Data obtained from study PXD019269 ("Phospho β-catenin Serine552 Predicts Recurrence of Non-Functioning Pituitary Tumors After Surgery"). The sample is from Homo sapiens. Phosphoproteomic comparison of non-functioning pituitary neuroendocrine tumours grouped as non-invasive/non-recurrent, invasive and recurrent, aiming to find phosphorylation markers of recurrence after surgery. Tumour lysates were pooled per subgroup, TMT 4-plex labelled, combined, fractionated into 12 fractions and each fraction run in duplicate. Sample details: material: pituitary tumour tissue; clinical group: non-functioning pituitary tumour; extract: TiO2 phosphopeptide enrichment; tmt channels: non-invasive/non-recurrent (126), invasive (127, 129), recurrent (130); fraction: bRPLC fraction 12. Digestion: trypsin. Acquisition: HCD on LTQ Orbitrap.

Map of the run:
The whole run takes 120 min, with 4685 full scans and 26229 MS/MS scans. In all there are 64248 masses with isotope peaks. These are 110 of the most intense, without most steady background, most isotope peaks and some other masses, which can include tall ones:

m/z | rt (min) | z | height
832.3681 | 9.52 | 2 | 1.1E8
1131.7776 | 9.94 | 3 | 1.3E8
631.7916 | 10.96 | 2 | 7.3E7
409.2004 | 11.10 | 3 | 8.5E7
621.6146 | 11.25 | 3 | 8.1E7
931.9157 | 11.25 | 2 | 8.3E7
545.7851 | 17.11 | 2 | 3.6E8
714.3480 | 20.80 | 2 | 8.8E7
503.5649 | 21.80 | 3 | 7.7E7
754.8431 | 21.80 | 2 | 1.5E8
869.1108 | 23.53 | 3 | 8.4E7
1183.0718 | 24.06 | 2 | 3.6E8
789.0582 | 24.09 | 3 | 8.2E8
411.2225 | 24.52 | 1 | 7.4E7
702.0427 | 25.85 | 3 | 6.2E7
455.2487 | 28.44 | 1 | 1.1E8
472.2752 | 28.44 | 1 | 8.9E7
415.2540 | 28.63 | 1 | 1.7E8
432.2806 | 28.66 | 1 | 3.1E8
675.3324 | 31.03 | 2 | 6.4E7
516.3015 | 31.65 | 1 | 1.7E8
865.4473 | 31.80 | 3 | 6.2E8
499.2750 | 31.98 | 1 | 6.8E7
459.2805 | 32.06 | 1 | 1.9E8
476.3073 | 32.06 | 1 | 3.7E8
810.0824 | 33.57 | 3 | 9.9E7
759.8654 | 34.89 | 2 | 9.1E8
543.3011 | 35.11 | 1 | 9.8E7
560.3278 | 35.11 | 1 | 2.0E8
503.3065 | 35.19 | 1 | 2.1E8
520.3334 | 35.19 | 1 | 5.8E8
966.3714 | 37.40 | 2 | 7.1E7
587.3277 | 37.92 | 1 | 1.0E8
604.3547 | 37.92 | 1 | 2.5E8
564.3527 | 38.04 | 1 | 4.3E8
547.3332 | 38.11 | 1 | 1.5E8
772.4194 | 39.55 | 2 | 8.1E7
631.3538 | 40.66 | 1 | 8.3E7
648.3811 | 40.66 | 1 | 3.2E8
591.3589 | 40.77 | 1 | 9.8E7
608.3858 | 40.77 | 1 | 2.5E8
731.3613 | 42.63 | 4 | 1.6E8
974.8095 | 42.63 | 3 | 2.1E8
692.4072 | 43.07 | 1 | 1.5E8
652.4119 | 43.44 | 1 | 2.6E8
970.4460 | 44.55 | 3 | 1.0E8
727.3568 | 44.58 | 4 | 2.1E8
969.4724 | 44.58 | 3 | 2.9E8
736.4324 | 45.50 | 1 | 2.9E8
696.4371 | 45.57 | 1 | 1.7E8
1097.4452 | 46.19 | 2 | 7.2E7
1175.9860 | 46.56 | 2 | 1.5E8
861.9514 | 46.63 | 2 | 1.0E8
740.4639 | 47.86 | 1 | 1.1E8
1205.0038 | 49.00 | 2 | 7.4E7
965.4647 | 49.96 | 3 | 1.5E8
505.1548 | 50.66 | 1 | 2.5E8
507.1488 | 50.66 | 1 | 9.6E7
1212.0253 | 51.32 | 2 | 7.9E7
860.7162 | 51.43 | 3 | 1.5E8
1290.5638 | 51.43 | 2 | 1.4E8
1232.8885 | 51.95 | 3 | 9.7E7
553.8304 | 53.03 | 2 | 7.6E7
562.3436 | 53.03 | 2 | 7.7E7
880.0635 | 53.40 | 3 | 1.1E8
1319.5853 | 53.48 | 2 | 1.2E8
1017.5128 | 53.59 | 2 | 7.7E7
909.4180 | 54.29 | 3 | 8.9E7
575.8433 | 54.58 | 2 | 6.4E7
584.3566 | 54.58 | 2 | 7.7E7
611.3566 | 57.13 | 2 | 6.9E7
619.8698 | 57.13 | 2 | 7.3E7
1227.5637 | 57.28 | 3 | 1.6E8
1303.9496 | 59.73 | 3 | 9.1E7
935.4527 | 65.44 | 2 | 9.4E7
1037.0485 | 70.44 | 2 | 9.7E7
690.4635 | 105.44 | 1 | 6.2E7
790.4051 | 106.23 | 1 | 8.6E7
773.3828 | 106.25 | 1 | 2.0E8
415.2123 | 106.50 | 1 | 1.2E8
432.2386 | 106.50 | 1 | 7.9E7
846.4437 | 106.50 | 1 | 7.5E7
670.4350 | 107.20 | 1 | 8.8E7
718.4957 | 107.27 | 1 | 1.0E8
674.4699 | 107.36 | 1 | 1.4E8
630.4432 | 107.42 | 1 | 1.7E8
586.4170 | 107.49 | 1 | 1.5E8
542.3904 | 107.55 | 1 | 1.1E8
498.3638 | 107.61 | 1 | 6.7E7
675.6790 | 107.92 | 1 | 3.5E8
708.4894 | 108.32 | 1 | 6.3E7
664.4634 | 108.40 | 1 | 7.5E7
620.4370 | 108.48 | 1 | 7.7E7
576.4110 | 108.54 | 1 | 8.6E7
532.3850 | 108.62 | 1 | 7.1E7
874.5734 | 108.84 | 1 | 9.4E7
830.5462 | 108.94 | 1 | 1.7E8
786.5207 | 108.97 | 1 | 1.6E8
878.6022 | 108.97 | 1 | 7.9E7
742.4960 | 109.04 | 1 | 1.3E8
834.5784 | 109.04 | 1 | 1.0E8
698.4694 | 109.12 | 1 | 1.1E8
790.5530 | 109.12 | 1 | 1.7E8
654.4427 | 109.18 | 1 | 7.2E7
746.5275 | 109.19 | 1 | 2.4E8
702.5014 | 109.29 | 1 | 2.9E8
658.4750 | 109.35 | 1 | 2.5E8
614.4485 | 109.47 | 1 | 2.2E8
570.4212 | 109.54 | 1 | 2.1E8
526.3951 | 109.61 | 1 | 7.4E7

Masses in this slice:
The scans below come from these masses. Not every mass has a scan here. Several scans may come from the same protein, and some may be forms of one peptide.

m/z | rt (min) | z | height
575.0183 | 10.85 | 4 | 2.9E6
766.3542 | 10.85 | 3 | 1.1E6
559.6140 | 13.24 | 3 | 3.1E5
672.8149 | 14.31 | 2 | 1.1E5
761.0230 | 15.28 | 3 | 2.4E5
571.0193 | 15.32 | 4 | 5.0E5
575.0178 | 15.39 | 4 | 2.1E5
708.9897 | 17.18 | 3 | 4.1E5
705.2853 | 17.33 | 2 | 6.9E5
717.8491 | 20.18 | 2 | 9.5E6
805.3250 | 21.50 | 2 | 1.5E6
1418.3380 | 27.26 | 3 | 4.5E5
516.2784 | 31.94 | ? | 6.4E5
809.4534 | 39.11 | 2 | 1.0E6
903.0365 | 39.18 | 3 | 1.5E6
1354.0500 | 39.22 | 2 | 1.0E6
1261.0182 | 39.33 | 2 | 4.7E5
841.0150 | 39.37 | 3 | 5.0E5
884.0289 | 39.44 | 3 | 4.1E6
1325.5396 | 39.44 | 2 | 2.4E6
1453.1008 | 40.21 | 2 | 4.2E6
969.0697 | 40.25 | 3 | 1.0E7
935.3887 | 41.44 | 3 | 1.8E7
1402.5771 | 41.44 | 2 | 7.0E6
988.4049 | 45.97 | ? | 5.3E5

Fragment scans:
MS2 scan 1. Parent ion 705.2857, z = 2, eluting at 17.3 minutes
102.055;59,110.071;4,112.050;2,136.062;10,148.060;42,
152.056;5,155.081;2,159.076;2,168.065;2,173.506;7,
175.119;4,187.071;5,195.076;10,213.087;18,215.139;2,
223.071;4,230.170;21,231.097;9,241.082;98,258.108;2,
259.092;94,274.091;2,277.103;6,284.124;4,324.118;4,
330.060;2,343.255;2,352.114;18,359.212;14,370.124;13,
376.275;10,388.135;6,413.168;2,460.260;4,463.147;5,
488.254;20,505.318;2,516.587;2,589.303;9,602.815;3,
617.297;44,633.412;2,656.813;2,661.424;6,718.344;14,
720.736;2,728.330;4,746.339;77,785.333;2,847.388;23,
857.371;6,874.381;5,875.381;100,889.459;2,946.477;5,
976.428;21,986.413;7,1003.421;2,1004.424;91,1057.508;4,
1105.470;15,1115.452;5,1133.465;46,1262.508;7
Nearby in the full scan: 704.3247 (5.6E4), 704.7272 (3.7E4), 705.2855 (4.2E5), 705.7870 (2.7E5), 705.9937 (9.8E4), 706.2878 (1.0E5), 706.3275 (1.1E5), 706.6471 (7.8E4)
Top candidate: (tmt)-EEEEEEEEE
Estimated confidence: 99%
Marked peaks: 148.060 is y(1) | 277.103 is y(2) | 359.212 is b(1) | 488.254 is b(2) | 617.297 is b(3) | 746.339 is b(4) | 875.381 is b(5) | 1004.424 is b(6) | 1133.465 is b(7) | 1262.508 is b(8) | 259.092 is y(2)-18 | 388.135 is y(3)-18 | 728.330 is b(4)-18 | 857.371 is b(5)-18 | 986.413 is b(6)-18 | 1115.452 is b(7)-18 | 460.260 is a(2) | 589.303 is a(3) | 718.344 is a(4) | 847.388 is a(5) | 976.428 is a(6) | 1105.470 is a(7) | 102.055 is imm(E) | 230.170 is intact tag

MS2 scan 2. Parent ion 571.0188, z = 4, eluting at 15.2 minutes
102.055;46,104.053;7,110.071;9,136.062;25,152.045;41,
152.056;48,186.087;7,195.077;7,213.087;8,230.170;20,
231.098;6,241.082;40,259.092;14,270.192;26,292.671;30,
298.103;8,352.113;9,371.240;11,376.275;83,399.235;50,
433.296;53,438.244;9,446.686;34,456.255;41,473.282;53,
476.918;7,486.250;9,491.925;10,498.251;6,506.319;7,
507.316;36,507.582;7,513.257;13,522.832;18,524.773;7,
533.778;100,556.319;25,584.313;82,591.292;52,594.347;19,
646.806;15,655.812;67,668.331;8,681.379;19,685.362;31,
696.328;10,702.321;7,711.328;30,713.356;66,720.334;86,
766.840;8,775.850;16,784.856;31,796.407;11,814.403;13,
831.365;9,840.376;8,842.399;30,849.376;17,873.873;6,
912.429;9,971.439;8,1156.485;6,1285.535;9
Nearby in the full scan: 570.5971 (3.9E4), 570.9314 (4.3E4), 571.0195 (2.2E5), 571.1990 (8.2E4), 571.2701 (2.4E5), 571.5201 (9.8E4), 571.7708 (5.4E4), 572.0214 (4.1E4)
Top candidate: RLEGQEEEEDNRDSSMK(tmt)
Estimated confidence: 99%
Marked peaks: 376.275 is y(1) | 507.316 is y(2) | 594.347 is y(3) | 681.379 is y(4) | 796.407 is y(5) | 533.778 is y(7)^2 | 591.292 is y(8)^2 | 655.812 is y(9)^2 | 720.334 is y(10)^2 | 784.856 is y(11)^2 | 849.376 is y(12)^2 | 270.192 is b(2) | 399.235 is b(3) | 456.255 is b(4) | 584.313 is b(5) | 713.356 is b(6) | 842.399 is b(7) | 971.439 is b(8) | 524.773 is y(7)-18^2 | 646.806 is y(9)-18^2 | 711.328 is y(10)-18^2 | 775.850 is y(11)-18^2 | 840.376 is y(12)-18^2 | 438.244 is b(4)-18 | 696.328 is b(6)-17 | 371.240 is a(3) | 556.319 is a(5) | 685.362 is a(6) | 814.403 is a(7) | 186.087 is internal GQ | 231.098 is internal EE-28 | 241.082 is internal EE-18 | 259.092 is internal EE | 102.055 is imm(E) | 104.053 is imm(M) | 230.170 is intact tag

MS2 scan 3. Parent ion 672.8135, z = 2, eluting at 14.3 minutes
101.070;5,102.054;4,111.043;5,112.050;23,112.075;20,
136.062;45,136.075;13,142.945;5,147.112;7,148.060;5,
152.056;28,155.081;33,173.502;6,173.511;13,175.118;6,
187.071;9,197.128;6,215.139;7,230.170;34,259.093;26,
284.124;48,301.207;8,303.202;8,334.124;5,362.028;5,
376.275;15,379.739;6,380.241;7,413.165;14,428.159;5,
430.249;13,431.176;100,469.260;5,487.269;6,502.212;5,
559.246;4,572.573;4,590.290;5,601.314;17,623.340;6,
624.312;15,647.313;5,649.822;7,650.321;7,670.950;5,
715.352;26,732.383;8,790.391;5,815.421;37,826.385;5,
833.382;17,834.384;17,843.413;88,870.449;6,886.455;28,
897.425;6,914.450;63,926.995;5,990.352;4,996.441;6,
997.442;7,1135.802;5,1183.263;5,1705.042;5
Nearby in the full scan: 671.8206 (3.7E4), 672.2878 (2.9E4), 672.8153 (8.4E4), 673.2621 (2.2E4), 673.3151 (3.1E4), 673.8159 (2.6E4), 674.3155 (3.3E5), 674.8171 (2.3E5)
Top candidate: (tmt)-AEGNNQAPGEE
Estimated confidence: 99%
Marked peaks: 148.060 is y(1) | 334.124 is y(3) | 431.176 is y(4) | 502.212 is y(5) | 301.207 is b(1) | 430.249 is b(2) | 487.269 is b(3) | 601.314 is b(4) | 715.352 is b(5) | 843.413 is b(6) | 914.450 is b(7) | 259.093 is y(2)-18 | 413.165 is y(4)-18 | 469.260 is b(3)-18 | 826.385 is b(6)-17 | 897.425 is b(7)-17 | 815.421 is a(6) | 886.455 is a(7) | 155.081 is internal PG | 187.071 is internal EG | 284.124 is internal PGE | 101.070 is imm(Q) | 102.054 is imm(E) | 230.170 is intact tag

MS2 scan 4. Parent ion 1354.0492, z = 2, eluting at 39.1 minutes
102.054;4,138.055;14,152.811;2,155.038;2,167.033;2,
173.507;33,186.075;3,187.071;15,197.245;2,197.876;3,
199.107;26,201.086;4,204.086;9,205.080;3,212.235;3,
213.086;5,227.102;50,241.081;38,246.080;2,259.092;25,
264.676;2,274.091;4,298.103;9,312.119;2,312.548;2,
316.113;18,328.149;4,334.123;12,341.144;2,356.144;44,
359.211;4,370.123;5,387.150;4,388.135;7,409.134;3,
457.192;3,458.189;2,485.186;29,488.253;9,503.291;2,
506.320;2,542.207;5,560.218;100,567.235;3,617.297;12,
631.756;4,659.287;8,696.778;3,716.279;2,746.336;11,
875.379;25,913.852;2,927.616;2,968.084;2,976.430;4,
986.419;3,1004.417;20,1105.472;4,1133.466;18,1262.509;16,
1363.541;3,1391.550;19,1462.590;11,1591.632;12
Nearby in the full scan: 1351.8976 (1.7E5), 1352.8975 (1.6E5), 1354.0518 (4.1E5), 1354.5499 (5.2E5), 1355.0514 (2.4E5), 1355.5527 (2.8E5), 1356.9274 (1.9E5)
Relative to scan 1, this peptide measures about 1297.53 Da heavier. The peaks in common include that scan's b(1), b(2), b(3), b(4), b(5), b(6), b(7) and b(8).
Top candidate: (tmt)-EEEEEEEEEAEAGEEAVPEEEG
Estimated confidence: 99%
Marked peaks: 205.080 is y(2) | 334.123 is y(3) | 560.218 is y(5) | 659.287 is y(6) | 359.211 is b(1) | 488.253 is b(2) | 617.297 is b(3) | 746.336 is b(4) | 875.379 is b(5) | 1004.417 is b(6) | 1133.466 is b(7) | 1262.509 is b(8) | 1391.550 is b(9) | 1462.590 is b(10) | 1591.632 is b(11) | 187.071 is y(2)-18 | 316.113 is y(3)-18 | 542.207 is y(5)-18 | 986.419 is b(6)-18 | 976.430 is a(6) | 1105.472 is a(7) | 199.107 is internal PE-28 | 201.086 is internal EA | 227.102 is internal PE | 241.081 is internal EE-18 | 259.092 is internal EE | 356.144 is internal PEE | 370.123 is internal EEE-18 | 387.150 is internal EAGE | 388.135 is internal EEE | 485.186 is internal PEEE | 102.054 is imm(E)

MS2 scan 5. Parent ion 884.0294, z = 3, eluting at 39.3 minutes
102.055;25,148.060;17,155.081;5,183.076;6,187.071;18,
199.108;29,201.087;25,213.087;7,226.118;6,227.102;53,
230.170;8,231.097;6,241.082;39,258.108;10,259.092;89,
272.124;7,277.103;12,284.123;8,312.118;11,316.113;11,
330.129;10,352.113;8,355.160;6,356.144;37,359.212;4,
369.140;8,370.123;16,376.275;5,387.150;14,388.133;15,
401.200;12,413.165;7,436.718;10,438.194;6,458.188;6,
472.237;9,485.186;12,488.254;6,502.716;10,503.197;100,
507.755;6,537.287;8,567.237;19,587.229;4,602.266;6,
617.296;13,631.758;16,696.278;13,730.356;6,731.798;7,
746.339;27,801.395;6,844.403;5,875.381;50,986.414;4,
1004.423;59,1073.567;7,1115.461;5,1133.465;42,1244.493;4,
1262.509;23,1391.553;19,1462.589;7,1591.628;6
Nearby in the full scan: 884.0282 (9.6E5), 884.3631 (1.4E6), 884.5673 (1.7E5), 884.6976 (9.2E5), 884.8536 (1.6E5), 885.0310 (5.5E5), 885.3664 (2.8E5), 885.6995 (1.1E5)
Relative to scan 4, the neutral mass is about 57.02 Da lighter. The peaks in common include scan 4's b(4), b(5), b(6), b(7), b(8), b(9), b(10) and b(11). Shifted by that mass: that scan's y(2) to 148.060 (y(1) here), y(3) to 277.103 (y(2) here), y(5) to 503.197 (y(4) here), y(6) to 602.266 (y(5) here).
Top candidate: (tmt)-EEEEEEEEEAEAGEEAVPEEE
Estimated confidence: 99%
Marked peaks: 148.060 is y(1) | 277.103 is y(2) | 503.197 is y(4) | 602.266 is y(5) | 359.212 is b(1) | 488.254 is b(2) | 617.296 is b(3) | 746.339 is b(4) | 875.381 is b(5) | 1004.423 is b(6) | 1133.465 is b(7) | 1262.509 is b(8) | 1391.553 is b(9) | 1462.589 is b(10) | 1591.628 is b(11) | 259.092 is y(2)-18 | 388.133 is y(3)-18 | 485.186 is y(4)-18 | 986.414 is b(6)-18 | 1115.461 is b(7)-18 | 1244.493 is b(8)-18 | 183.076 is internal EA-18 | 187.071 is internal GE | 199.108 is internal PE-28 | 201.087 is internal EA | 227.102 is internal PE | 258.108 is internal EAG | 272.124 is internal AEA | 312.118 is internal EEA-18 | 316.113 is internal GEE | 330.129 is internal EEA | 356.144 is internal PEE | 387.150 is internal EAGE | 102.055 is imm(E) | 230.170 is intact tag

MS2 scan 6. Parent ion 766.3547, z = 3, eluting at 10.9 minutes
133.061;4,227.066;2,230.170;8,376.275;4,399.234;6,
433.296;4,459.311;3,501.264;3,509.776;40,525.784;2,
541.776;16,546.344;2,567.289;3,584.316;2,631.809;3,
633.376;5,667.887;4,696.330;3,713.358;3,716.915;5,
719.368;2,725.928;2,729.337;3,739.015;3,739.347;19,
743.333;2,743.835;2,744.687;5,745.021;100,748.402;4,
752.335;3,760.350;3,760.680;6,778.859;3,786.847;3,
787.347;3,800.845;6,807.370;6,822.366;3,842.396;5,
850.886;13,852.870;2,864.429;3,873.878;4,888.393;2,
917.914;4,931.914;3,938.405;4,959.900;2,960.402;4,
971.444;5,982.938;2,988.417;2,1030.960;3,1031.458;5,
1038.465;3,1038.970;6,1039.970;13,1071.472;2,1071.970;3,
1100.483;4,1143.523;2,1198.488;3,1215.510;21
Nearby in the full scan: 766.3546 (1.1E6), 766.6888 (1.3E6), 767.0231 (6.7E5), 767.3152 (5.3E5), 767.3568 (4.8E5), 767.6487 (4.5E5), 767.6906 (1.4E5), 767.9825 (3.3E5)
Compared with scan 2, this peptide measures about 16.00 Da heavier. The peaks in common include that scan's b(3), b(5), b(6), b(7), b(8) and y(1). Shifted by that mass, divided by the ion's charge: scan 2's y(7)^2 to 541.776.
Top candidate: RLEGQEEEEDNRDSSM(ox)K(tmt)
Estimated confidence: 99%
Marked peaks: 376.275 is y(1) | 541.776 is y(7)^2 | 399.234 is b(3) | 584.316 is b(5) | 713.358 is b(6) | 842.396 is b(7) | 971.444 is b(8) | 1100.483 is b(9) | 1215.510 is b(10) | 743.333 is b(12)^2 | 800.845 is b(13)^2 | 459.311 is y(2)-64 | 546.344 is y(3)-64 | 633.376 is y(4)-64 | 748.402 is y(5)-64 | 509.776 is y(7)-64^2 | 567.289 is b(5)-17 | 696.330 is b(6)-17 | 1198.488 is b(10)-17 | 745.021 is p-64^3 | 760.350 is p-18^3 | 760.680 is p-17^3 | 230.170 is intact tag | 743.835 is b(12)^2 iso1

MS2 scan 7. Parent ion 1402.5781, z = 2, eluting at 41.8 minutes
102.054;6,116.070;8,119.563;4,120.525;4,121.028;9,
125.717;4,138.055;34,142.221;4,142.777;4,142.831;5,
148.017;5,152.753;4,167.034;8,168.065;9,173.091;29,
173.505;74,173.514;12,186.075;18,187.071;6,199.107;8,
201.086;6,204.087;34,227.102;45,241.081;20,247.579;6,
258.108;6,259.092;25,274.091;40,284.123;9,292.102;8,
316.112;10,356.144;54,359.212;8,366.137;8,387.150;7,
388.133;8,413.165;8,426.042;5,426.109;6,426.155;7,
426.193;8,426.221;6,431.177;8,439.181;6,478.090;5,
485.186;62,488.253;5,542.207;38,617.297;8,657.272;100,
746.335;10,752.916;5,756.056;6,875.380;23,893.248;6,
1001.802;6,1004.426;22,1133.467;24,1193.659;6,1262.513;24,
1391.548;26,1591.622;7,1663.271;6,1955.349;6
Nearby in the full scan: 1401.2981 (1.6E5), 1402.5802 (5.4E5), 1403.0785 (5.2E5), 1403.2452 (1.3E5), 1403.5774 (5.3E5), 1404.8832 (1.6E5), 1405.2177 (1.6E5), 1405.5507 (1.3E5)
Relative to scan 4, the neutral mass is about 97.06 Da heavier. Shared peaks include scan 4's b(3), b(4), b(5), b(6), b(7), b(8), b(9) and b(11). Moved by the same mass: scan 4's y(3) to 431.177 (y(4) here), y(5) to 657.272 (y(6) here).
Top candidate: (tmt)-EEEEEEEEEAEAGEEAVPEEEGP
Estimated confidence: 99%
Marked peaks: 116.070 is y(1) | 173.091 is y(2) | 431.177 is y(4) | 657.272 is y(6) | 359.212 is b(1) | 488.253 is b(2) | 617.297 is b(3) | 746.335 is b(4) | 875.380 is b(5) | 1004.426 is b(6) | 1133.467 is b(7) | 1262.513 is b(8) | 1391.548 is b(9) | 1591.622 is b(11) | 284.123 is y(3)-18 | 413.165 is y(4)-18 | 542.207 is y(5)-18 | 258.108 is internal EAG | 316.112 is internal GEE | 356.144 is internal PEE | 387.150 is internal EAGE | 388.133 is internal EEE | 485.186 is internal PEEE | 102.054 is imm(E)

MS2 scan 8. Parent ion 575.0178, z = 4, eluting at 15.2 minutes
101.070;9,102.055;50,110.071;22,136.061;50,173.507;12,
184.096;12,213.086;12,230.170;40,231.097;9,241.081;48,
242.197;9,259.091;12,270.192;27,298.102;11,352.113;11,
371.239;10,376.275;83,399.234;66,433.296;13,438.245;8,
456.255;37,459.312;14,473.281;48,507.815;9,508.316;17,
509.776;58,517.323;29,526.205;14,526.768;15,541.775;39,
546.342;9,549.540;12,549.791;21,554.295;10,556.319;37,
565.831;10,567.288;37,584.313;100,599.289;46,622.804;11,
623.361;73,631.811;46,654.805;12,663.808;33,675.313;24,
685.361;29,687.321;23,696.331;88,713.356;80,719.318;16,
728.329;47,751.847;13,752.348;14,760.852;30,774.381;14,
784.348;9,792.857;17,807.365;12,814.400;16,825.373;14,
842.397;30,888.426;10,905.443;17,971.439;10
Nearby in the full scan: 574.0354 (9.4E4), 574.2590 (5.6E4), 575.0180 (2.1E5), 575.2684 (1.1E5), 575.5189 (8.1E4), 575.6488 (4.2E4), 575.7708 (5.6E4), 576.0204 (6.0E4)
Same neutral mass as scan 6, in a different charge state, but 4 min later. Shared peaks include that scan's b(3), b(5), b(6), b(7), b(8), y(1) and y(7)^2.
Top candidate: RLEGQEEEEDNRDSSM(ox)K(tmt)
Estimated confidence: 99%
Marked peaks: 376.275 is y(1) | 541.775 is y(7)^2 | 599.289 is y(8)^2 | 663.808 is y(9)^2 | 728.329 is y(10)^2 | 792.857 is y(11)^2 | 270.192 is b(2) | 399.234 is b(3) | 456.255 is b(4) | 584.313 is b(5) | 713.356 is b(6) | 842.397 is b(7) | 971.439 is b(8) | 459.312 is y(2)-64 | 546.342 is y(3)-64 | 509.776 is y(7)-64^2 | 631.811 is y(9)-64^2 | 654.805 is y(9)-18^2 | 760.852 is y(11)-64^2 | 438.245 is b(4)-18 | 567.288 is b(5)-17 | 696.331 is b(6)-17 | 825.373 is b(7)-17 | 242.197 is a(2) | 371.239 is a(3) | 556.319 is a(5) | 685.361 is a(6) | 814.400 is a(7) | 231.097 is internal EE-28 | 241.081 is internal EE-18 | 259.091 is internal EE | 101.070 is imm(Q) | 102.055 is imm(E) | 230.170 is intact tag

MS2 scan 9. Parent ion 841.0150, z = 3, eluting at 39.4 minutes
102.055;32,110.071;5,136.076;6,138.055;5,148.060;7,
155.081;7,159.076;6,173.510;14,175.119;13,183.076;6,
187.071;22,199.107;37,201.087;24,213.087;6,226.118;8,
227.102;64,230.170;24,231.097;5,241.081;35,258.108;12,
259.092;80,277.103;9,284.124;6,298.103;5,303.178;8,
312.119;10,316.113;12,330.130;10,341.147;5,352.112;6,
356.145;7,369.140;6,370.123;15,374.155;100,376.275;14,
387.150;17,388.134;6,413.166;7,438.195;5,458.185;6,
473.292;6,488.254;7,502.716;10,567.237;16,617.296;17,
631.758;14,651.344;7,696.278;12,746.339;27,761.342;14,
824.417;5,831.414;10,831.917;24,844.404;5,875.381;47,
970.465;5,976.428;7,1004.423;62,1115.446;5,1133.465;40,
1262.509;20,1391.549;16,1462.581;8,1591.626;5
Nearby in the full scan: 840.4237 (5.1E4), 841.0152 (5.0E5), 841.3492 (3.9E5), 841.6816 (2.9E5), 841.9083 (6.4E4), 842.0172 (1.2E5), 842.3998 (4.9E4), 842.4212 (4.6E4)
Against scan 5, this peptide measures about 129.04 Da lighter. Shared peaks include that scan's b(6), b(7), b(8), b(9), b(10), b(11), y(1) and y(2). Shifted by that mass: that scan's y(4) to 374.155 (y(3) here).
Top candidate: (tmt)-EEEEEEEEEAEAGEEAVPEE
Estimated confidence: 99%
Marked peaks: 148.060 is y(1) | 277.103 is y(2) | 374.155 is y(3) | 488.254 is b(2) | 617.296 is b(3) | 746.339 is b(4) | 875.381 is b(5) | 1004.423 is b(6) | 1133.465 is b(7) | 1262.509 is b(8) | 1391.549 is b(9) | 1462.581 is b(10) | 1591.626 is b(11) | 259.092 is y(2)-18 | 356.145 is y(3)-18 | 1115.446 is b(7)-18 | 976.428 is a(6) | 159.076 is internal GE-28 | 183.076 is internal EA-18 | 187.071 is internal GE | 199.107 is internal PE-28 | 201.087 is internal EA | 227.102 is internal PE | 258.108 is internal EAG | 298.103 is internal GEE-18 | 312.119 is internal EEA-18 | 316.113 is internal GEE | 330.130 is internal EEA | 370.123 is internal EEE-18 | 387.150 is internal EAGE | 388.134 is internal EEE | 102.055 is imm(E) | 230.170 is intact tag

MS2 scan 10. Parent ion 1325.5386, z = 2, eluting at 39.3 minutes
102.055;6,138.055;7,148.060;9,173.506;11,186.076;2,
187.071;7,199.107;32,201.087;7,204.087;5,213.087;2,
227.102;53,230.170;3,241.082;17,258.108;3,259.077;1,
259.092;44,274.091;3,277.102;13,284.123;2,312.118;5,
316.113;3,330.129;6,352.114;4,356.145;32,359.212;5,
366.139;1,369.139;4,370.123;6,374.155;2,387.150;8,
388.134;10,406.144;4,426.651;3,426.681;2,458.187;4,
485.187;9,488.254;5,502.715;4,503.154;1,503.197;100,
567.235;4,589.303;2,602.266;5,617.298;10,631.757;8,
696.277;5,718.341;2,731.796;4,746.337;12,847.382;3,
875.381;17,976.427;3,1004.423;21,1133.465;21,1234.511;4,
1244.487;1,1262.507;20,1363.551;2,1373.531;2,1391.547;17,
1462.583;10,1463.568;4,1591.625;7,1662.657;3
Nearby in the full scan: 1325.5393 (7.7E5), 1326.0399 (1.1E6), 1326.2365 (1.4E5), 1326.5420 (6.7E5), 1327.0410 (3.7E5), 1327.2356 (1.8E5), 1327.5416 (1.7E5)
Same neutral mass as scan 5, in a different charge state and at about the same time. The peaks in common include that scan's b(8), b(9), b(10), b(11), y(1), y(2), y(4) and y(5).
Top candidate: (tmt)-EEEEEEEEEAEAGEEAVPEEE
Estimated confidence: 99%
Marked peaks: 148.060 is y(1) | 277.102 is y(2) | 406.144 is y(3) | 503.197 is y(4) | 602.266 is y(5) | 359.212 is b(1) | 488.254 is b(2) | 617.298 is b(3) | 746.337 is b(4) | 875.381 is b(5) | 1004.423 is b(6) | 1133.465 is b(7) | 1262.507 is b(8) | 1391.547 is b(9) | 1462.583 is b(10) | 1591.625 is b(11) | 1662.657 is b(12) | 259.092 is y(2)-18 | 388.134 is y(3)-18 | 485.187 is y(4)-18 | 1244.487 is b(8)-18 | 1373.531 is b(9)-18 | 589.303 is a(3) | 718.341 is a(4) | 847.382 is a(5) | 976.427 is a(6) | 1234.511 is a(8) | 1363.551 is a(9) | 187.071 is internal GE | 199.107 is internal PE-28 | 201.087 is internal EA | 227.102 is internal PE | 258.108 is internal EAG | 312.118 is internal EEA-18 | 316.113 is internal GEE | 330.129 is internal EEA | 356.145 is internal PEE | 387.150 is internal EAGE | 102.055 is imm(E) | 230.170 is intact tag

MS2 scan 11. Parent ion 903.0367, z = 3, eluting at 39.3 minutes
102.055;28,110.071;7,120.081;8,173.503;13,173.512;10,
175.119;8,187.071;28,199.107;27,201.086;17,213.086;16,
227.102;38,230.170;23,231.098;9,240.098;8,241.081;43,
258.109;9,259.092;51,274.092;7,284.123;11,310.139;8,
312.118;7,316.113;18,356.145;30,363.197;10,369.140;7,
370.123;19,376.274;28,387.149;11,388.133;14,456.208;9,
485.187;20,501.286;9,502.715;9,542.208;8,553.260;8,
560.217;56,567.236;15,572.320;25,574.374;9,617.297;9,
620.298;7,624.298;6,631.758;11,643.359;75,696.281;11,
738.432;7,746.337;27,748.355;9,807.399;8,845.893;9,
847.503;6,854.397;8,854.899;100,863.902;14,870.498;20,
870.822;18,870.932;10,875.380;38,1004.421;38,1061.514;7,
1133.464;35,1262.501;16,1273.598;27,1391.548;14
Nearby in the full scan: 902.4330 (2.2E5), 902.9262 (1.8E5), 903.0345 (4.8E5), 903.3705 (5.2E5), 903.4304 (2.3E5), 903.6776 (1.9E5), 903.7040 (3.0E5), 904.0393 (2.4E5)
Same neutral mass as scan 4, at another charge and at about the same time. Shared peaks include that scan's b(3), b(4), b(5), b(6), b(7), b(8), b(9) and y(5).
Top candidate: (tmt)-EEEEEEEEEAEAGEEAVPEEEG
Estimated confidence: 90%
Marked peaks: 560.217 is y(5) | 617.297 is b(3) | 746.337 is b(4) | 875.380 is b(5) | 1004.421 is b(6) | 1133.464 is b(7) | 1262.501 is b(8) | 1391.548 is b(9) | 187.071 is y(2)-18 | 316.113 is y(3)-18 | 542.208 is y(5)-18 | 240.098 is internal EAG-18 | 258.109 is internal EAG | 356.145 is internal PEE | 370.123 is internal EEE-18 | 387.149 is internal EAGE | 388.133 is internal EEE | 485.187 is internal PEEE | 102.055 is imm(E) | 230.170 is intact tag

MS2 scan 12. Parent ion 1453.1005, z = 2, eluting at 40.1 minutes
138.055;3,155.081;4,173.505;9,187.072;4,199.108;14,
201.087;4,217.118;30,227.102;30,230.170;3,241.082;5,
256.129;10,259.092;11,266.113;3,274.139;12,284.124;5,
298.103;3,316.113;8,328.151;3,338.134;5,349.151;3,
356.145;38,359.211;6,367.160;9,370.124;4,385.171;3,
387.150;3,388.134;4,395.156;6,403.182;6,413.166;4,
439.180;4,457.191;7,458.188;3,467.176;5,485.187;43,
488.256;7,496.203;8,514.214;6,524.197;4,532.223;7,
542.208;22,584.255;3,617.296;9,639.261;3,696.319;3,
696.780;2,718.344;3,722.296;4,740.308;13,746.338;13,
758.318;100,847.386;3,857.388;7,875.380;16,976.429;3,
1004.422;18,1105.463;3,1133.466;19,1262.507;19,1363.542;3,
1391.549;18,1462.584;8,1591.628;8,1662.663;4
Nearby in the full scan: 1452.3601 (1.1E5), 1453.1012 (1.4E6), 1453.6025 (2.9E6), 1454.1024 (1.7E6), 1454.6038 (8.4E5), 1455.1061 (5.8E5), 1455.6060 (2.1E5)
Relative to scan 7, the neutral mass is about 101.04 Da heavier. Recurring here: scan 7's b(3), b(4), b(5), b(6), b(7), b(8), b(9) and b(11). Moved by the same mass: that scan's y(1) to 217.118 (y(2) here), y(2) to 274.139 (y(3) here), y(4) to 532.223 (y(5) here), y(6) to 758.318 (y(7) here).
Top candidate: (tmt)-EEEEEEEEEAEAGEEAVPEEEGPT
Estimated confidence: 99%
Marked peaks: 217.118 is y(2) | 274.139 is y(3) | 403.182 is y(4) | 532.223 is y(5) | 758.318 is y(7) | 857.388 is y(8) | 359.211 is b(1) | 488.256 is b(2) | 617.296 is b(3) | 746.338 is b(4) | 875.380 is b(5) | 1004.422 is b(6) | 1133.466 is b(7) | 1262.507 is b(8) | 1391.549 is b(9) | 1462.584 is b(10) | 1591.628 is b(11) | 1662.663 is b(12) | 199.108 is y(2)-18 | 256.129 is y(3)-18 | 385.171 is y(4)-18 | 514.214 is y(5)-18 | 740.308 is y(7)-18 | 718.344 is a(4) | 847.386 is a(5) | 976.429 is a(6) | 1105.463 is a(7) | 155.081 is internal GP | 187.072 is internal GE | 201.087 is internal EA | 227.102 is internal PE | 241.082 is internal EE-18 | 259.092 is internal EE | 266.113 is internal EGP-18 | 284.124 is internal EGP | 298.103 is internal GEE-18 | 316.113 is internal GEE | 338.134 is internal PEE-18 | 356.145 is internal PEE | 370.124 is internal EEE-18 | 387.150 is internal EAGE | 388.134 is internal EEE | 413.166 is internal EEGP | 485.187 is internal PEEE | 542.208 is internal PEEEG | 639.261 is internal PEEEGP | 230.170 is intact tag

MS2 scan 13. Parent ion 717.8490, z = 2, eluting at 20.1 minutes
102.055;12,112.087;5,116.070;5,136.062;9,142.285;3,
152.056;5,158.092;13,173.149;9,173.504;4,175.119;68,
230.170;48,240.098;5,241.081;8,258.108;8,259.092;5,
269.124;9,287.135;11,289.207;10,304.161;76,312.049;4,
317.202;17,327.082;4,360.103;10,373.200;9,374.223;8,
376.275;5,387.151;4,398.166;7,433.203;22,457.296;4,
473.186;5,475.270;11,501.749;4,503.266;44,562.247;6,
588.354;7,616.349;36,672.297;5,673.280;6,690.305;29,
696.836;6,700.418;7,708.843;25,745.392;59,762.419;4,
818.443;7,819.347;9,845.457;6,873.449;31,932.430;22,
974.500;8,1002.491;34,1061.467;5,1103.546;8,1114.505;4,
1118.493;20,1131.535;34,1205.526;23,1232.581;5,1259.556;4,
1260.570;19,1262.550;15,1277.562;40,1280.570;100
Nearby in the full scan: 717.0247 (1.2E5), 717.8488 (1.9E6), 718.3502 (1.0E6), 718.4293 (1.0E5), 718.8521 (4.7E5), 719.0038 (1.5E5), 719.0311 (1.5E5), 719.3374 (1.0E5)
Top candidate: (tmt)-SGELEQEEER
Estimated confidence: 99%
Marked peaks: 175.119 is y(1) | 304.161 is y(2) | 433.203 is y(3) | 562.247 is y(4) | 690.305 is y(5) | 819.347 is y(6) | 932.430 is y(7) | 1061.467 is y(8) | 1118.493 is y(9) | 317.202 is b(1) | 374.223 is b(2) | 503.266 is b(3) | 616.349 is b(4) | 745.392 is b(5) | 873.449 is b(6) | 1002.491 is b(7) | 1131.535 is b(8) | 1260.570 is b(9) | 158.092 is y(1)-17 | 287.135 is y(2)-17 | 672.297 is y(5)-18 | 673.280 is y(5)-17 | 1114.505 is b(8)-17 | 289.207 is a(1) | 475.270 is a(3) | 588.354 is a(4) | 845.457 is a(6) | 974.500 is a(7) | 1103.546 is a(8) | 1232.581 is a(9) | 708.843 is p-18^2 | 240.098 is internal EQ-18 | 241.081 is internal EE-18 | 258.108 is internal EQ | 259.092 is internal EE | 387.151 is internal EQE | 102.055 is imm(E) | 112.087 is imm(R-17) | 230.170 is intact tag

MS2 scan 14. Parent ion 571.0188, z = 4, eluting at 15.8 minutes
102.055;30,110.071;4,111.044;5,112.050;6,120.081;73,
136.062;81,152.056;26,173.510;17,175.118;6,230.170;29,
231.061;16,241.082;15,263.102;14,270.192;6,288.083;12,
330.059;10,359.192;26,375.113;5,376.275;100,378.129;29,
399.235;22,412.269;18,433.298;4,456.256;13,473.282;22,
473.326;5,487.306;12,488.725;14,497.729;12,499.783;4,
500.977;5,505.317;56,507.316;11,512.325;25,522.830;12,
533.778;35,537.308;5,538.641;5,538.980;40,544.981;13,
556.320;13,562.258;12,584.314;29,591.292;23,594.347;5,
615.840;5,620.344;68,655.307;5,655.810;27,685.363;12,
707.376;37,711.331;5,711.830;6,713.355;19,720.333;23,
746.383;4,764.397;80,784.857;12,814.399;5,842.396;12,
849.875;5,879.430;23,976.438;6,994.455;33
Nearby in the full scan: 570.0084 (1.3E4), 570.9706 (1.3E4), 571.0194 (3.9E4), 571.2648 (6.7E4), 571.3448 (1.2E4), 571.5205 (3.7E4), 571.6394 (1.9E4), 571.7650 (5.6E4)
The same precursor as scan 2. The peaks in common include that scan's y(1), y(2), y(3), y(7)^2, y(8)^2, y(9)^2, y(10)^2 and y(11)^2.
Top candidate: RLEGQEEEEDNRDSSMK(tmt)
Estimated confidence: 99%
Marked peaks: 376.275 is y(1) | 507.316 is y(2) | 594.347 is y(3) | 533.778 is y(7)^2 | 591.292 is y(8)^2 | 655.810 is y(9)^2 | 720.333 is y(10)^2 | 784.857 is y(11)^2 | 270.192 is b(2) | 399.235 is b(3) | 456.256 is b(4) | 584.314 is b(5) | 713.355 is b(6) | 842.396 is b(7) | 711.331 is y(10)-18^2 | 556.320 is a(5) | 685.363 is a(6) | 814.399 is a(7) | 102.055 is imm(E) | 230.170 is intact tag | 711.830 is y(10)-18^2 iso1

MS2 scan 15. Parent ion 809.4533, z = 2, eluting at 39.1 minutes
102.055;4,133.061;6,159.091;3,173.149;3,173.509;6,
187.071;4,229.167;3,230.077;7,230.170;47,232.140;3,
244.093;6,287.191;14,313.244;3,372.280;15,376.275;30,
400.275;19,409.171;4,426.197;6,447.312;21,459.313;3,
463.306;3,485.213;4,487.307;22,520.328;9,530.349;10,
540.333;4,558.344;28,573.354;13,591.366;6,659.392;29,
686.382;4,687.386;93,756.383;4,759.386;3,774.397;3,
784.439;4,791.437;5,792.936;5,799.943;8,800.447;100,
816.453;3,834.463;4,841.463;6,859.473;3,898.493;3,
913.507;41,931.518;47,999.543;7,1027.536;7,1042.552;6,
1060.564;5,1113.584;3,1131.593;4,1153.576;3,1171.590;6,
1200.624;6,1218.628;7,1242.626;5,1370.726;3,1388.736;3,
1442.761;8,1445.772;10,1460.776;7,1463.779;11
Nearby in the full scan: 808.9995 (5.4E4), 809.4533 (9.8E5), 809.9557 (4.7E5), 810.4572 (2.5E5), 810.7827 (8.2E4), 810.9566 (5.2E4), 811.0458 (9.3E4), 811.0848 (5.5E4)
Top candidate: none found

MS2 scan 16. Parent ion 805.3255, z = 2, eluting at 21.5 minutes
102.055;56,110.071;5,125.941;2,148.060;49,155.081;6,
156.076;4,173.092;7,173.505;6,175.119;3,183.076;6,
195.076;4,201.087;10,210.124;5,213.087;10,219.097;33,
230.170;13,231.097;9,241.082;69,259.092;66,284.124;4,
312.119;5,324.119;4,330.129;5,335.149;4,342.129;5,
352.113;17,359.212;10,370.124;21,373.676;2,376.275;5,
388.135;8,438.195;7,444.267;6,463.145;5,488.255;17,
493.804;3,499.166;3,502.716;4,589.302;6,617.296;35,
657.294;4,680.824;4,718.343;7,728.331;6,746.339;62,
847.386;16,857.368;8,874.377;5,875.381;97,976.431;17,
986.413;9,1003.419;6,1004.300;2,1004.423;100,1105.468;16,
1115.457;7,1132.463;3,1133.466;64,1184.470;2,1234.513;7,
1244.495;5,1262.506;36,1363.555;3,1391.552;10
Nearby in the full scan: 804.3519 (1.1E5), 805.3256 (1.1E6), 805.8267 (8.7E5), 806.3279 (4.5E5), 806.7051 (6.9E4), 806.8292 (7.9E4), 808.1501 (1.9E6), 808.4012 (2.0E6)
Relative to scan 1, this peptide measures about 200.08 Da heavier. The peaks in common include that scan's b(2), b(3), b(4), b(5), b(6), b(7), b(8) and y(1).
Top candidate: (tmt)-EEEEEEEEEAE
Estimated confidence: 99%
Marked peaks: 148.060 is y(1) | 219.097 is y(2) | 359.212 is b(1) | 488.255 is b(2) | 617.296 is b(3) | 746.339 is b(4) | 875.381 is b(5) | 1004.423 is b(6) | 1133.466 is b(7) | 1262.506 is b(8) | 1391.552 is b(9) | 201.087 is y(2)-18 | 330.129 is y(3)-18 | 728.331 is b(4)-18 | 857.368 is b(5)-18 | 986.413 is b(6)-18 | 1115.457 is b(7)-18 | 1244.495 is b(8)-18 | 589.302 is a(3) | 718.343 is a(4) | 847.386 is a(5) | 976.431 is a(6) | 1105.468 is a(7) | 1234.513 is a(8) | 1363.555 is a(9) | 231.097 is internal EE-28 | 241.082 is internal EE-18 | 259.092 is internal EE | 370.124 is internal EEE-18 | 388.135 is internal EEE | 102.055 is imm(E) | 230.170 is intact tag

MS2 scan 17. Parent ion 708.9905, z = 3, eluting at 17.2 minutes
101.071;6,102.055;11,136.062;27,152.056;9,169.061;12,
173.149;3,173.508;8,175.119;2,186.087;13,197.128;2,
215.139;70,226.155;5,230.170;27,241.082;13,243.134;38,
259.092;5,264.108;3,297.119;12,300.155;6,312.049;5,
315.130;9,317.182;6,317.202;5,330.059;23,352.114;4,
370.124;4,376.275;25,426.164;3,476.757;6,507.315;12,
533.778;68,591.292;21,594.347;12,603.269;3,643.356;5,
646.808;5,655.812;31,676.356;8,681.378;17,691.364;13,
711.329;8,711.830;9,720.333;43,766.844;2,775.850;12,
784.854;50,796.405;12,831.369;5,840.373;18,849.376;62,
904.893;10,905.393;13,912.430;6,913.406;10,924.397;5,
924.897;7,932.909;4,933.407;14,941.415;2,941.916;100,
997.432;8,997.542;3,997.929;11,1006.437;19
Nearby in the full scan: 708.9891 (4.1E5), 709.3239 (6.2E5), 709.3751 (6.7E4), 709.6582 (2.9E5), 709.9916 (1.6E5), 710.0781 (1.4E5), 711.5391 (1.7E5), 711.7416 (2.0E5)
Against scan 2, this peptide measures about 156.10 Da lighter. The peaks in common include scan 2's y(4), y(5), y(7)^2, y(8)^2, y(9)^2, y(10)^2, y(11)^2 and y(12)^2. Shifted by that mass: that scan's b(3) to 243.134 (b(2) here), b(4) to 300.155 (b(3) here).
Top candidate: LEGQEEEEDNRDSSMK(tmt)
Estimated confidence: 99%
Marked peaks: 376.275 is y(1) | 507.315 is y(2) | 594.347 is y(3) | 681.378 is y(4) | 796.405 is y(5) | 476.757 is y(6)^2 | 533.778 is y(7)^2 | 591.292 is y(8)^2 | 655.812 is y(9)^2 | 720.333 is y(10)^2 | 784.854 is y(11)^2 | 849.376 is y(12)^2 | 913.406 is y(13)^2 | 941.916 is y(14)^2 | 1006.437 is y(15)^2 | 243.134 is b(2) | 300.155 is b(3) | 646.808 is y(9)-18^2 | 711.329 is y(10)-18^2 | 775.850 is y(11)-18^2 | 840.373 is y(12)-18^2 | 904.893 is y(13)-17^2 | 932.909 is y(14)-18^2 | 933.407 is y(14)-17^2 | 997.432 is y(15)-18^2 | 997.929 is y(15)-17^2 | 215.139 is a(2) | 186.087 is internal GQ | 241.082 is internal EE-18 | 259.092 is internal EE | 297.119 is internal EGQ-18 | 315.130 is internal EGQ | 101.071 is imm(Q) | 102.055 is imm(E) | 230.170 is intact tag | 711.830 is y(10)-18^2 iso1 | 905.393 is y(13)-17^2 iso1

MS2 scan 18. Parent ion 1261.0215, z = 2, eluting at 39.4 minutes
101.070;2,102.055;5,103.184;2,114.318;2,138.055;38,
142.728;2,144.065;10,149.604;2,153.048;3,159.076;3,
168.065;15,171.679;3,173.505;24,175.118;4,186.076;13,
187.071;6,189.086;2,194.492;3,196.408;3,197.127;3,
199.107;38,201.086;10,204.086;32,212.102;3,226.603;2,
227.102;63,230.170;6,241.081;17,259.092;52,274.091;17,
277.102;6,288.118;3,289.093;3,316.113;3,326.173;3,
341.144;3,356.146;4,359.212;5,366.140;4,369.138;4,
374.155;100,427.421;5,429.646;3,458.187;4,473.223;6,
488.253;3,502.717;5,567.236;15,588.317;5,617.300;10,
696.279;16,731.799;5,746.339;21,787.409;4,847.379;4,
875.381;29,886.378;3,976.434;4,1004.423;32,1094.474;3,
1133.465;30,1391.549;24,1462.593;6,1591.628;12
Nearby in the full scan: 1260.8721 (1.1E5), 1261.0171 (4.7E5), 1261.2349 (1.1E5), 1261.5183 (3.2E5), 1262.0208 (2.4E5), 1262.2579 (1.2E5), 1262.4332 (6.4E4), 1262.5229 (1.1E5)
The same neutral mass as scan 9, in a different charge state and at about the same time. Shared peaks include scan 9's b(5), b(6), b(7), b(9), b(10), b(11), y(2) and y(3).
Top candidate: (tmt)-EEEEEEEEEAEAGEEAVPEE
Estimated confidence: 99%
Marked peaks: 277.102 is y(2) | 374.155 is y(3) | 473.223 is y(4) | 359.212 is b(1) | 488.253 is b(2) | 617.300 is b(3) | 746.339 is b(4) | 875.381 is b(5) | 1004.423 is b(6) | 1133.465 is b(7) | 1391.549 is b(9) | 1462.593 is b(10) | 1591.628 is b(11) | 259.092 is y(2)-18 | 356.146 is y(3)-18 | 976.434 is a(6) | 159.076 is internal GE-28 | 187.071 is internal GE | 197.127 is internal VP | 199.107 is internal PE-28 | 201.086 is internal EA | 227.102 is internal PE | 316.113 is internal GEE | 326.173 is internal VPE | 102.055 is imm(E) | 230.170 is intact tag

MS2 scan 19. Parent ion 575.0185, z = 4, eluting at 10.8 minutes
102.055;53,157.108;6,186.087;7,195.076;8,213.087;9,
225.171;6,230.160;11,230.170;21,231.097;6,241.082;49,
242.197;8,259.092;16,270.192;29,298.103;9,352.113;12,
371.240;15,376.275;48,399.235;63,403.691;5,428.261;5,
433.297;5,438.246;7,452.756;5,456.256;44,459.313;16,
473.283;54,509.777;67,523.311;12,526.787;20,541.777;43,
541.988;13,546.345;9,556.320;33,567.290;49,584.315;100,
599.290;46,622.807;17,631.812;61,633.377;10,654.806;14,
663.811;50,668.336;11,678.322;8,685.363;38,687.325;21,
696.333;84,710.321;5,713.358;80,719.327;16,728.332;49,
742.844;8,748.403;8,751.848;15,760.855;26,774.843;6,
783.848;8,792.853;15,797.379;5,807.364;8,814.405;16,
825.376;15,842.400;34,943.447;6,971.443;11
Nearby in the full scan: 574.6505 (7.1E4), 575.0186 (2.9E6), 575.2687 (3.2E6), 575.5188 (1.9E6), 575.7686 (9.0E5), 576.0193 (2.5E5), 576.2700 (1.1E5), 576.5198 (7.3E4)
The same neutral mass as scan 6, in a different charge state and at about the same time. Shared peaks include scan 6's b(3), b(5), b(6), b(7), b(8), y(1) and y(7)^2.
Top candidate: RLEGQEEEEDNRDSSM(ox)K(tmt)
Estimated confidence: 99%
Marked peaks: 376.275 is y(1) | 523.311 is y(2) | 541.777 is y(7)^2 | 599.290 is y(8)^2 | 663.811 is y(9)^2 | 728.332 is y(10)^2 | 792.853 is y(11)^2 | 270.192 is b(2) | 399.235 is b(3) | 456.256 is b(4) | 584.315 is b(5) | 713.358 is b(6) | 842.400 is b(7) | 971.443 is b(8) | 459.313 is y(2)-64 | 546.345 is y(3)-64 | 633.377 is y(4)-64 | 748.403 is y(5)-64 | 509.777 is y(7)-64^2 | 631.812 is y(9)-64^2 | 654.806 is y(9)-18^2 | 719.327 is y(10)-18^2 | 760.855 is y(11)-64^2 | 783.848 is y(11)-18^2 | 438.246 is b(4)-18 | 567.290 is b(5)-17 | 696.333 is b(6)-17 | 825.376 is b(7)-17 | 242.197 is a(2) | 371.240 is a(3) | 428.261 is a(4) | 556.320 is a(5) | 685.363 is a(6) | 814.405 is a(7) | 943.447 is a(8) | 186.087 is internal GQ | 231.097 is internal EE-28 | 241.082 is internal EE-18 | 259.092 is internal EE | 102.055 is imm(E) | 230.170 is intact tag

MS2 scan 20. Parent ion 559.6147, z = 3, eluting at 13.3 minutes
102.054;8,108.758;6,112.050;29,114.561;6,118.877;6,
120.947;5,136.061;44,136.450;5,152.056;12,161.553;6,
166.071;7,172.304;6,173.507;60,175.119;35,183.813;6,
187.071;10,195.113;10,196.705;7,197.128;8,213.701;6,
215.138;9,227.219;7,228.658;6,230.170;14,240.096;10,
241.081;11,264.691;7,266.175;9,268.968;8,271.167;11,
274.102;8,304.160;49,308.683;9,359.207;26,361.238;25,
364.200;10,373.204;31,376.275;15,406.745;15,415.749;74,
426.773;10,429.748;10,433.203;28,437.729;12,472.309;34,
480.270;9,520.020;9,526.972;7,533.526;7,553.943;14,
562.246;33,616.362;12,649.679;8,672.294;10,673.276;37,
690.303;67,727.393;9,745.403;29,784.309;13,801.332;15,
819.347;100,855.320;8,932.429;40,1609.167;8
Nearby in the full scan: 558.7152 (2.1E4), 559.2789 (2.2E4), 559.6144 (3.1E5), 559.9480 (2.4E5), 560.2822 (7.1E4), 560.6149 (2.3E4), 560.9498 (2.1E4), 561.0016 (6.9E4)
Relative to scan 13, the neutral mass is about 242.14 Da heavier. Recurring here: that scan's y(1), y(2), y(3), y(4), y(5), y(6) and y(7). Shifted by that mass: scan 13's b(2) to 616.362 (b(5) here), b(3) to 745.403 (b(6) here).
Top candidate: GGK(tmt)SGELEQEEER
Estimated confidence: 99%
Marked peaks: 175.119 is y(1) | 304.160 is y(2) | 433.203 is y(3) | 562.246 is y(4) | 690.303 is y(5) | 819.347 is y(6) | 932.429 is y(7) | 472.309 is b(3) | 616.362 is b(5) | 308.683 is b(5)^2 | 745.403 is b(6) | 373.204 is b(6)^2 | 429.748 is b(7)^2 | 672.294 is y(5)-18 | 673.276 is y(5)-17 | 801.332 is y(6)-18 | 271.167 is b(4)-18^2 | 727.393 is b(6)-18 | 364.200 is b(6)-18^2 | 553.943 is p-17^3 | 187.071 is internal GE | 274.102 is internal SGE | 102.054 is imm(E) | 230.170 is intact tag

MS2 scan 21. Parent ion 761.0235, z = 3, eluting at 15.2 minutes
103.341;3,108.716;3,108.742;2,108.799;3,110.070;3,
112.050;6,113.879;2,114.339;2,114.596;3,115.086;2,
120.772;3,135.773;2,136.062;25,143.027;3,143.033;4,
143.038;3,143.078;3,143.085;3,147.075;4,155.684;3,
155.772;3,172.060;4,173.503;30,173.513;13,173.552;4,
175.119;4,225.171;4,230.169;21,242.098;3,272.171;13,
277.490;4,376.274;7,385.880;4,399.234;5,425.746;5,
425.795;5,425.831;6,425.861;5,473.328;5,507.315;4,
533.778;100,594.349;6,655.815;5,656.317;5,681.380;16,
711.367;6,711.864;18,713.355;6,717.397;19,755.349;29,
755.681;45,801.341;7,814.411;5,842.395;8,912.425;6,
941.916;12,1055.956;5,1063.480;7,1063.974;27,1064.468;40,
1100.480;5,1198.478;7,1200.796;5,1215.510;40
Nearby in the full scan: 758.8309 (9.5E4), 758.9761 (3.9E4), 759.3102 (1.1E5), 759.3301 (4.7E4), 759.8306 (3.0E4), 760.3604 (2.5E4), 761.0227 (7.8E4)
Same neutral mass as scan 2, in a different charge state and at about the same time. The peaks in common include scan 2's b(6), b(7), y(1), y(2), y(3), y(4), y(7)^2 and y(9)^2.
Top candidate: RLEGQEEEEDNRDSSMK(tmt)
Estimated confidence: 99%
Marked peaks: 376.274 is y(1) | 507.315 is y(2) | 594.349 is y(3) | 681.380 is y(4) | 533.778 is y(7)^2 | 655.815 is y(9)^2 | 941.916 is y(14)^2 | 399.234 is b(3) | 713.355 is b(6) | 842.395 is b(7) | 1100.480 is b(9) | 1215.510 is b(10) | 1198.478 is b(10)-17 | 755.349 is p-17^3 | 230.169 is intact tag | 656.317 is y(9)^2 iso1 | 755.681 is p-17^3 iso1

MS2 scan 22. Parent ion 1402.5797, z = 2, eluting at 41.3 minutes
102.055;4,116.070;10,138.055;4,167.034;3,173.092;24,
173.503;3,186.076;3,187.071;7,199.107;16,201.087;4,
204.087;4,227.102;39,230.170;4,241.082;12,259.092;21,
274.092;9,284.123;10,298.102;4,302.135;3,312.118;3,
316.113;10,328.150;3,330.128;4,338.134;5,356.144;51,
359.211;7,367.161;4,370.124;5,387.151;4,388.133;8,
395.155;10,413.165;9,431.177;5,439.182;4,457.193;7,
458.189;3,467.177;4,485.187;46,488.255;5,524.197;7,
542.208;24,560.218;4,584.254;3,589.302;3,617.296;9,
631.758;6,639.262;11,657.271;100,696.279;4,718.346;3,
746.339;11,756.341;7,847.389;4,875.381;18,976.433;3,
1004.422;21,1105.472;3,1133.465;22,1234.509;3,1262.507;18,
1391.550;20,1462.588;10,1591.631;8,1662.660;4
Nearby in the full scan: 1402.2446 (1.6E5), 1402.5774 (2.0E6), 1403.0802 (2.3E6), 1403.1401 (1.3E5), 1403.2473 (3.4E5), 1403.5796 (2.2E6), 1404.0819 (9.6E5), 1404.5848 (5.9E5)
The same precursor as scan 7. Shared peaks include that scan's b(7), b(8), b(9), b(11), y(1), y(2), y(4) and y(6).
Top candidate: (tmt)-EEEEEEEEEAEAGEEAVPEEEGP
Estimated confidence: 99%
Marked peaks: 116.070 is y(1) | 173.092 is y(2) | 302.135 is y(3) | 431.177 is y(4) | 560.218 is y(5) | 657.271 is y(6) | 756.341 is y(7) | 359.211 is b(1) | 488.255 is b(2) | 617.296 is b(3) | 746.339 is b(4) | 875.381 is b(5) | 1004.422 is b(6) | 1133.465 is b(7) | 1262.507 is b(8) | 1391.550 is b(9) | 1462.588 is b(10) | 1591.631 is b(11) | 1662.660 is b(12) | 284.123 is y(3)-18 | 413.165 is y(4)-18 | 542.208 is y(5)-18 | 639.262 is y(6)-18 | 589.302 is a(3) | 718.346 is a(4) | 847.389 is a(5) | 976.433 is a(6) | 1105.472 is a(7) | 1234.509 is a(8) | 187.071 is internal GE | 199.107 is internal PE-28 | 201.087 is internal EA | 227.102 is internal PE | 241.082 is internal EE-18 | 259.092 is internal EE | 298.102 is internal GEE-18 | 312.118 is internal EEA-18 | 316.113 is internal GEE | 330.128 is internal EEA | 338.134 is internal PEE-18 | 356.144 is internal PEE | 370.124 is internal EEE-18 | 387.151 is internal EAGE | 388.133 is internal EEE | 485.187 is internal PEEE | 102.055 is imm(E) | 230.170 is intact tag

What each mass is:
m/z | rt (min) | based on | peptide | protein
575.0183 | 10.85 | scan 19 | RLEGQEEEEDNRDSSM(ox)K(tmt) | CHGA
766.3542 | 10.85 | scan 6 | RLEGQEEEEDNRDSSM(ox)K(tmt) | CHGA
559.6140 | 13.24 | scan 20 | GGK(tmt)SGELEQEEER | CHGA
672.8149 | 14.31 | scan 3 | (tmt)-AEGNNQAPGEE | CHGA
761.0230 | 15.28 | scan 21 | RLEGQEEEEDNRDSSMK(tmt) | CHGA
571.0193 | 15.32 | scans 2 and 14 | RLEGQEEEEDNRDSSMK(tmt) | CHGA
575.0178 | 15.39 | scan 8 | RLEGQEEEEDNRDSSM(ox)K(tmt) | CHGA
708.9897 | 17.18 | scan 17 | LEGQEEEEDNRDSSMK(tmt) | CHGA
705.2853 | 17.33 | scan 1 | (tmt)-EEEEEEEEE | CHGA (or a close relative)
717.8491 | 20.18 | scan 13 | (tmt)-SGELEQEEER | CHGA
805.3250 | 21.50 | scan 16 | (tmt)-EEEEEEEEEAE | CHGA (or a close relative)
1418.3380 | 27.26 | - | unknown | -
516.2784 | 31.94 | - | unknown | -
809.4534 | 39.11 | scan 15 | unknown | -
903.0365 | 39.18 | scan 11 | (tmt)-EEEEEEEEEAEAGEEAVPEEEG | CHGA
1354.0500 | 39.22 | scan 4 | (tmt)-EEEEEEEEEAEAGEEAVPEEEG | CHGA
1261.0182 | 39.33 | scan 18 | (tmt)-EEEEEEEEEAEAGEEAVPEE | CHGA
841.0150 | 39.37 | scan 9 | (tmt)-EEEEEEEEEAEAGEEAVPEE | CHGA
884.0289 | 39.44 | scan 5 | (tmt)-EEEEEEEEEAEAGEEAVPEEE | CHGA
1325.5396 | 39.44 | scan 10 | (tmt)-EEEEEEEEEAEAGEEAVPEEE | CHGA
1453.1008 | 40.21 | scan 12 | (tmt)-EEEEEEEEEAEAGEEAVPEEEGPT | CHGA
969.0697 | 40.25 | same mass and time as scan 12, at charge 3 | (tmt)-EEEEEEEEEAEAGEEAVPEEEGPT | CHGA
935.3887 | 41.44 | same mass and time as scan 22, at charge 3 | (tmt)-EEEEEEEEEAEAGEEAVPEEEGP | CHGA
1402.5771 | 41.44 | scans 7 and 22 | (tmt)-EEEEEEEEEAEAGEEAVPEEEGP | CHGA
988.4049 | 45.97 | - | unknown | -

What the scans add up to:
- Scans 1, 2, 3, 4, 5, 6, 7, 8, 9, 10, 11, 12, 13, 14, 16, 17, 18, 19, 20, 21 and 22: 12 peptides of Chromogranin-A (CHGA, P10645). These scans cover residues 163-173, 228-251, 319-331 and 357-373 of its 457 residues. 2 of the peptides could also come from a close relative.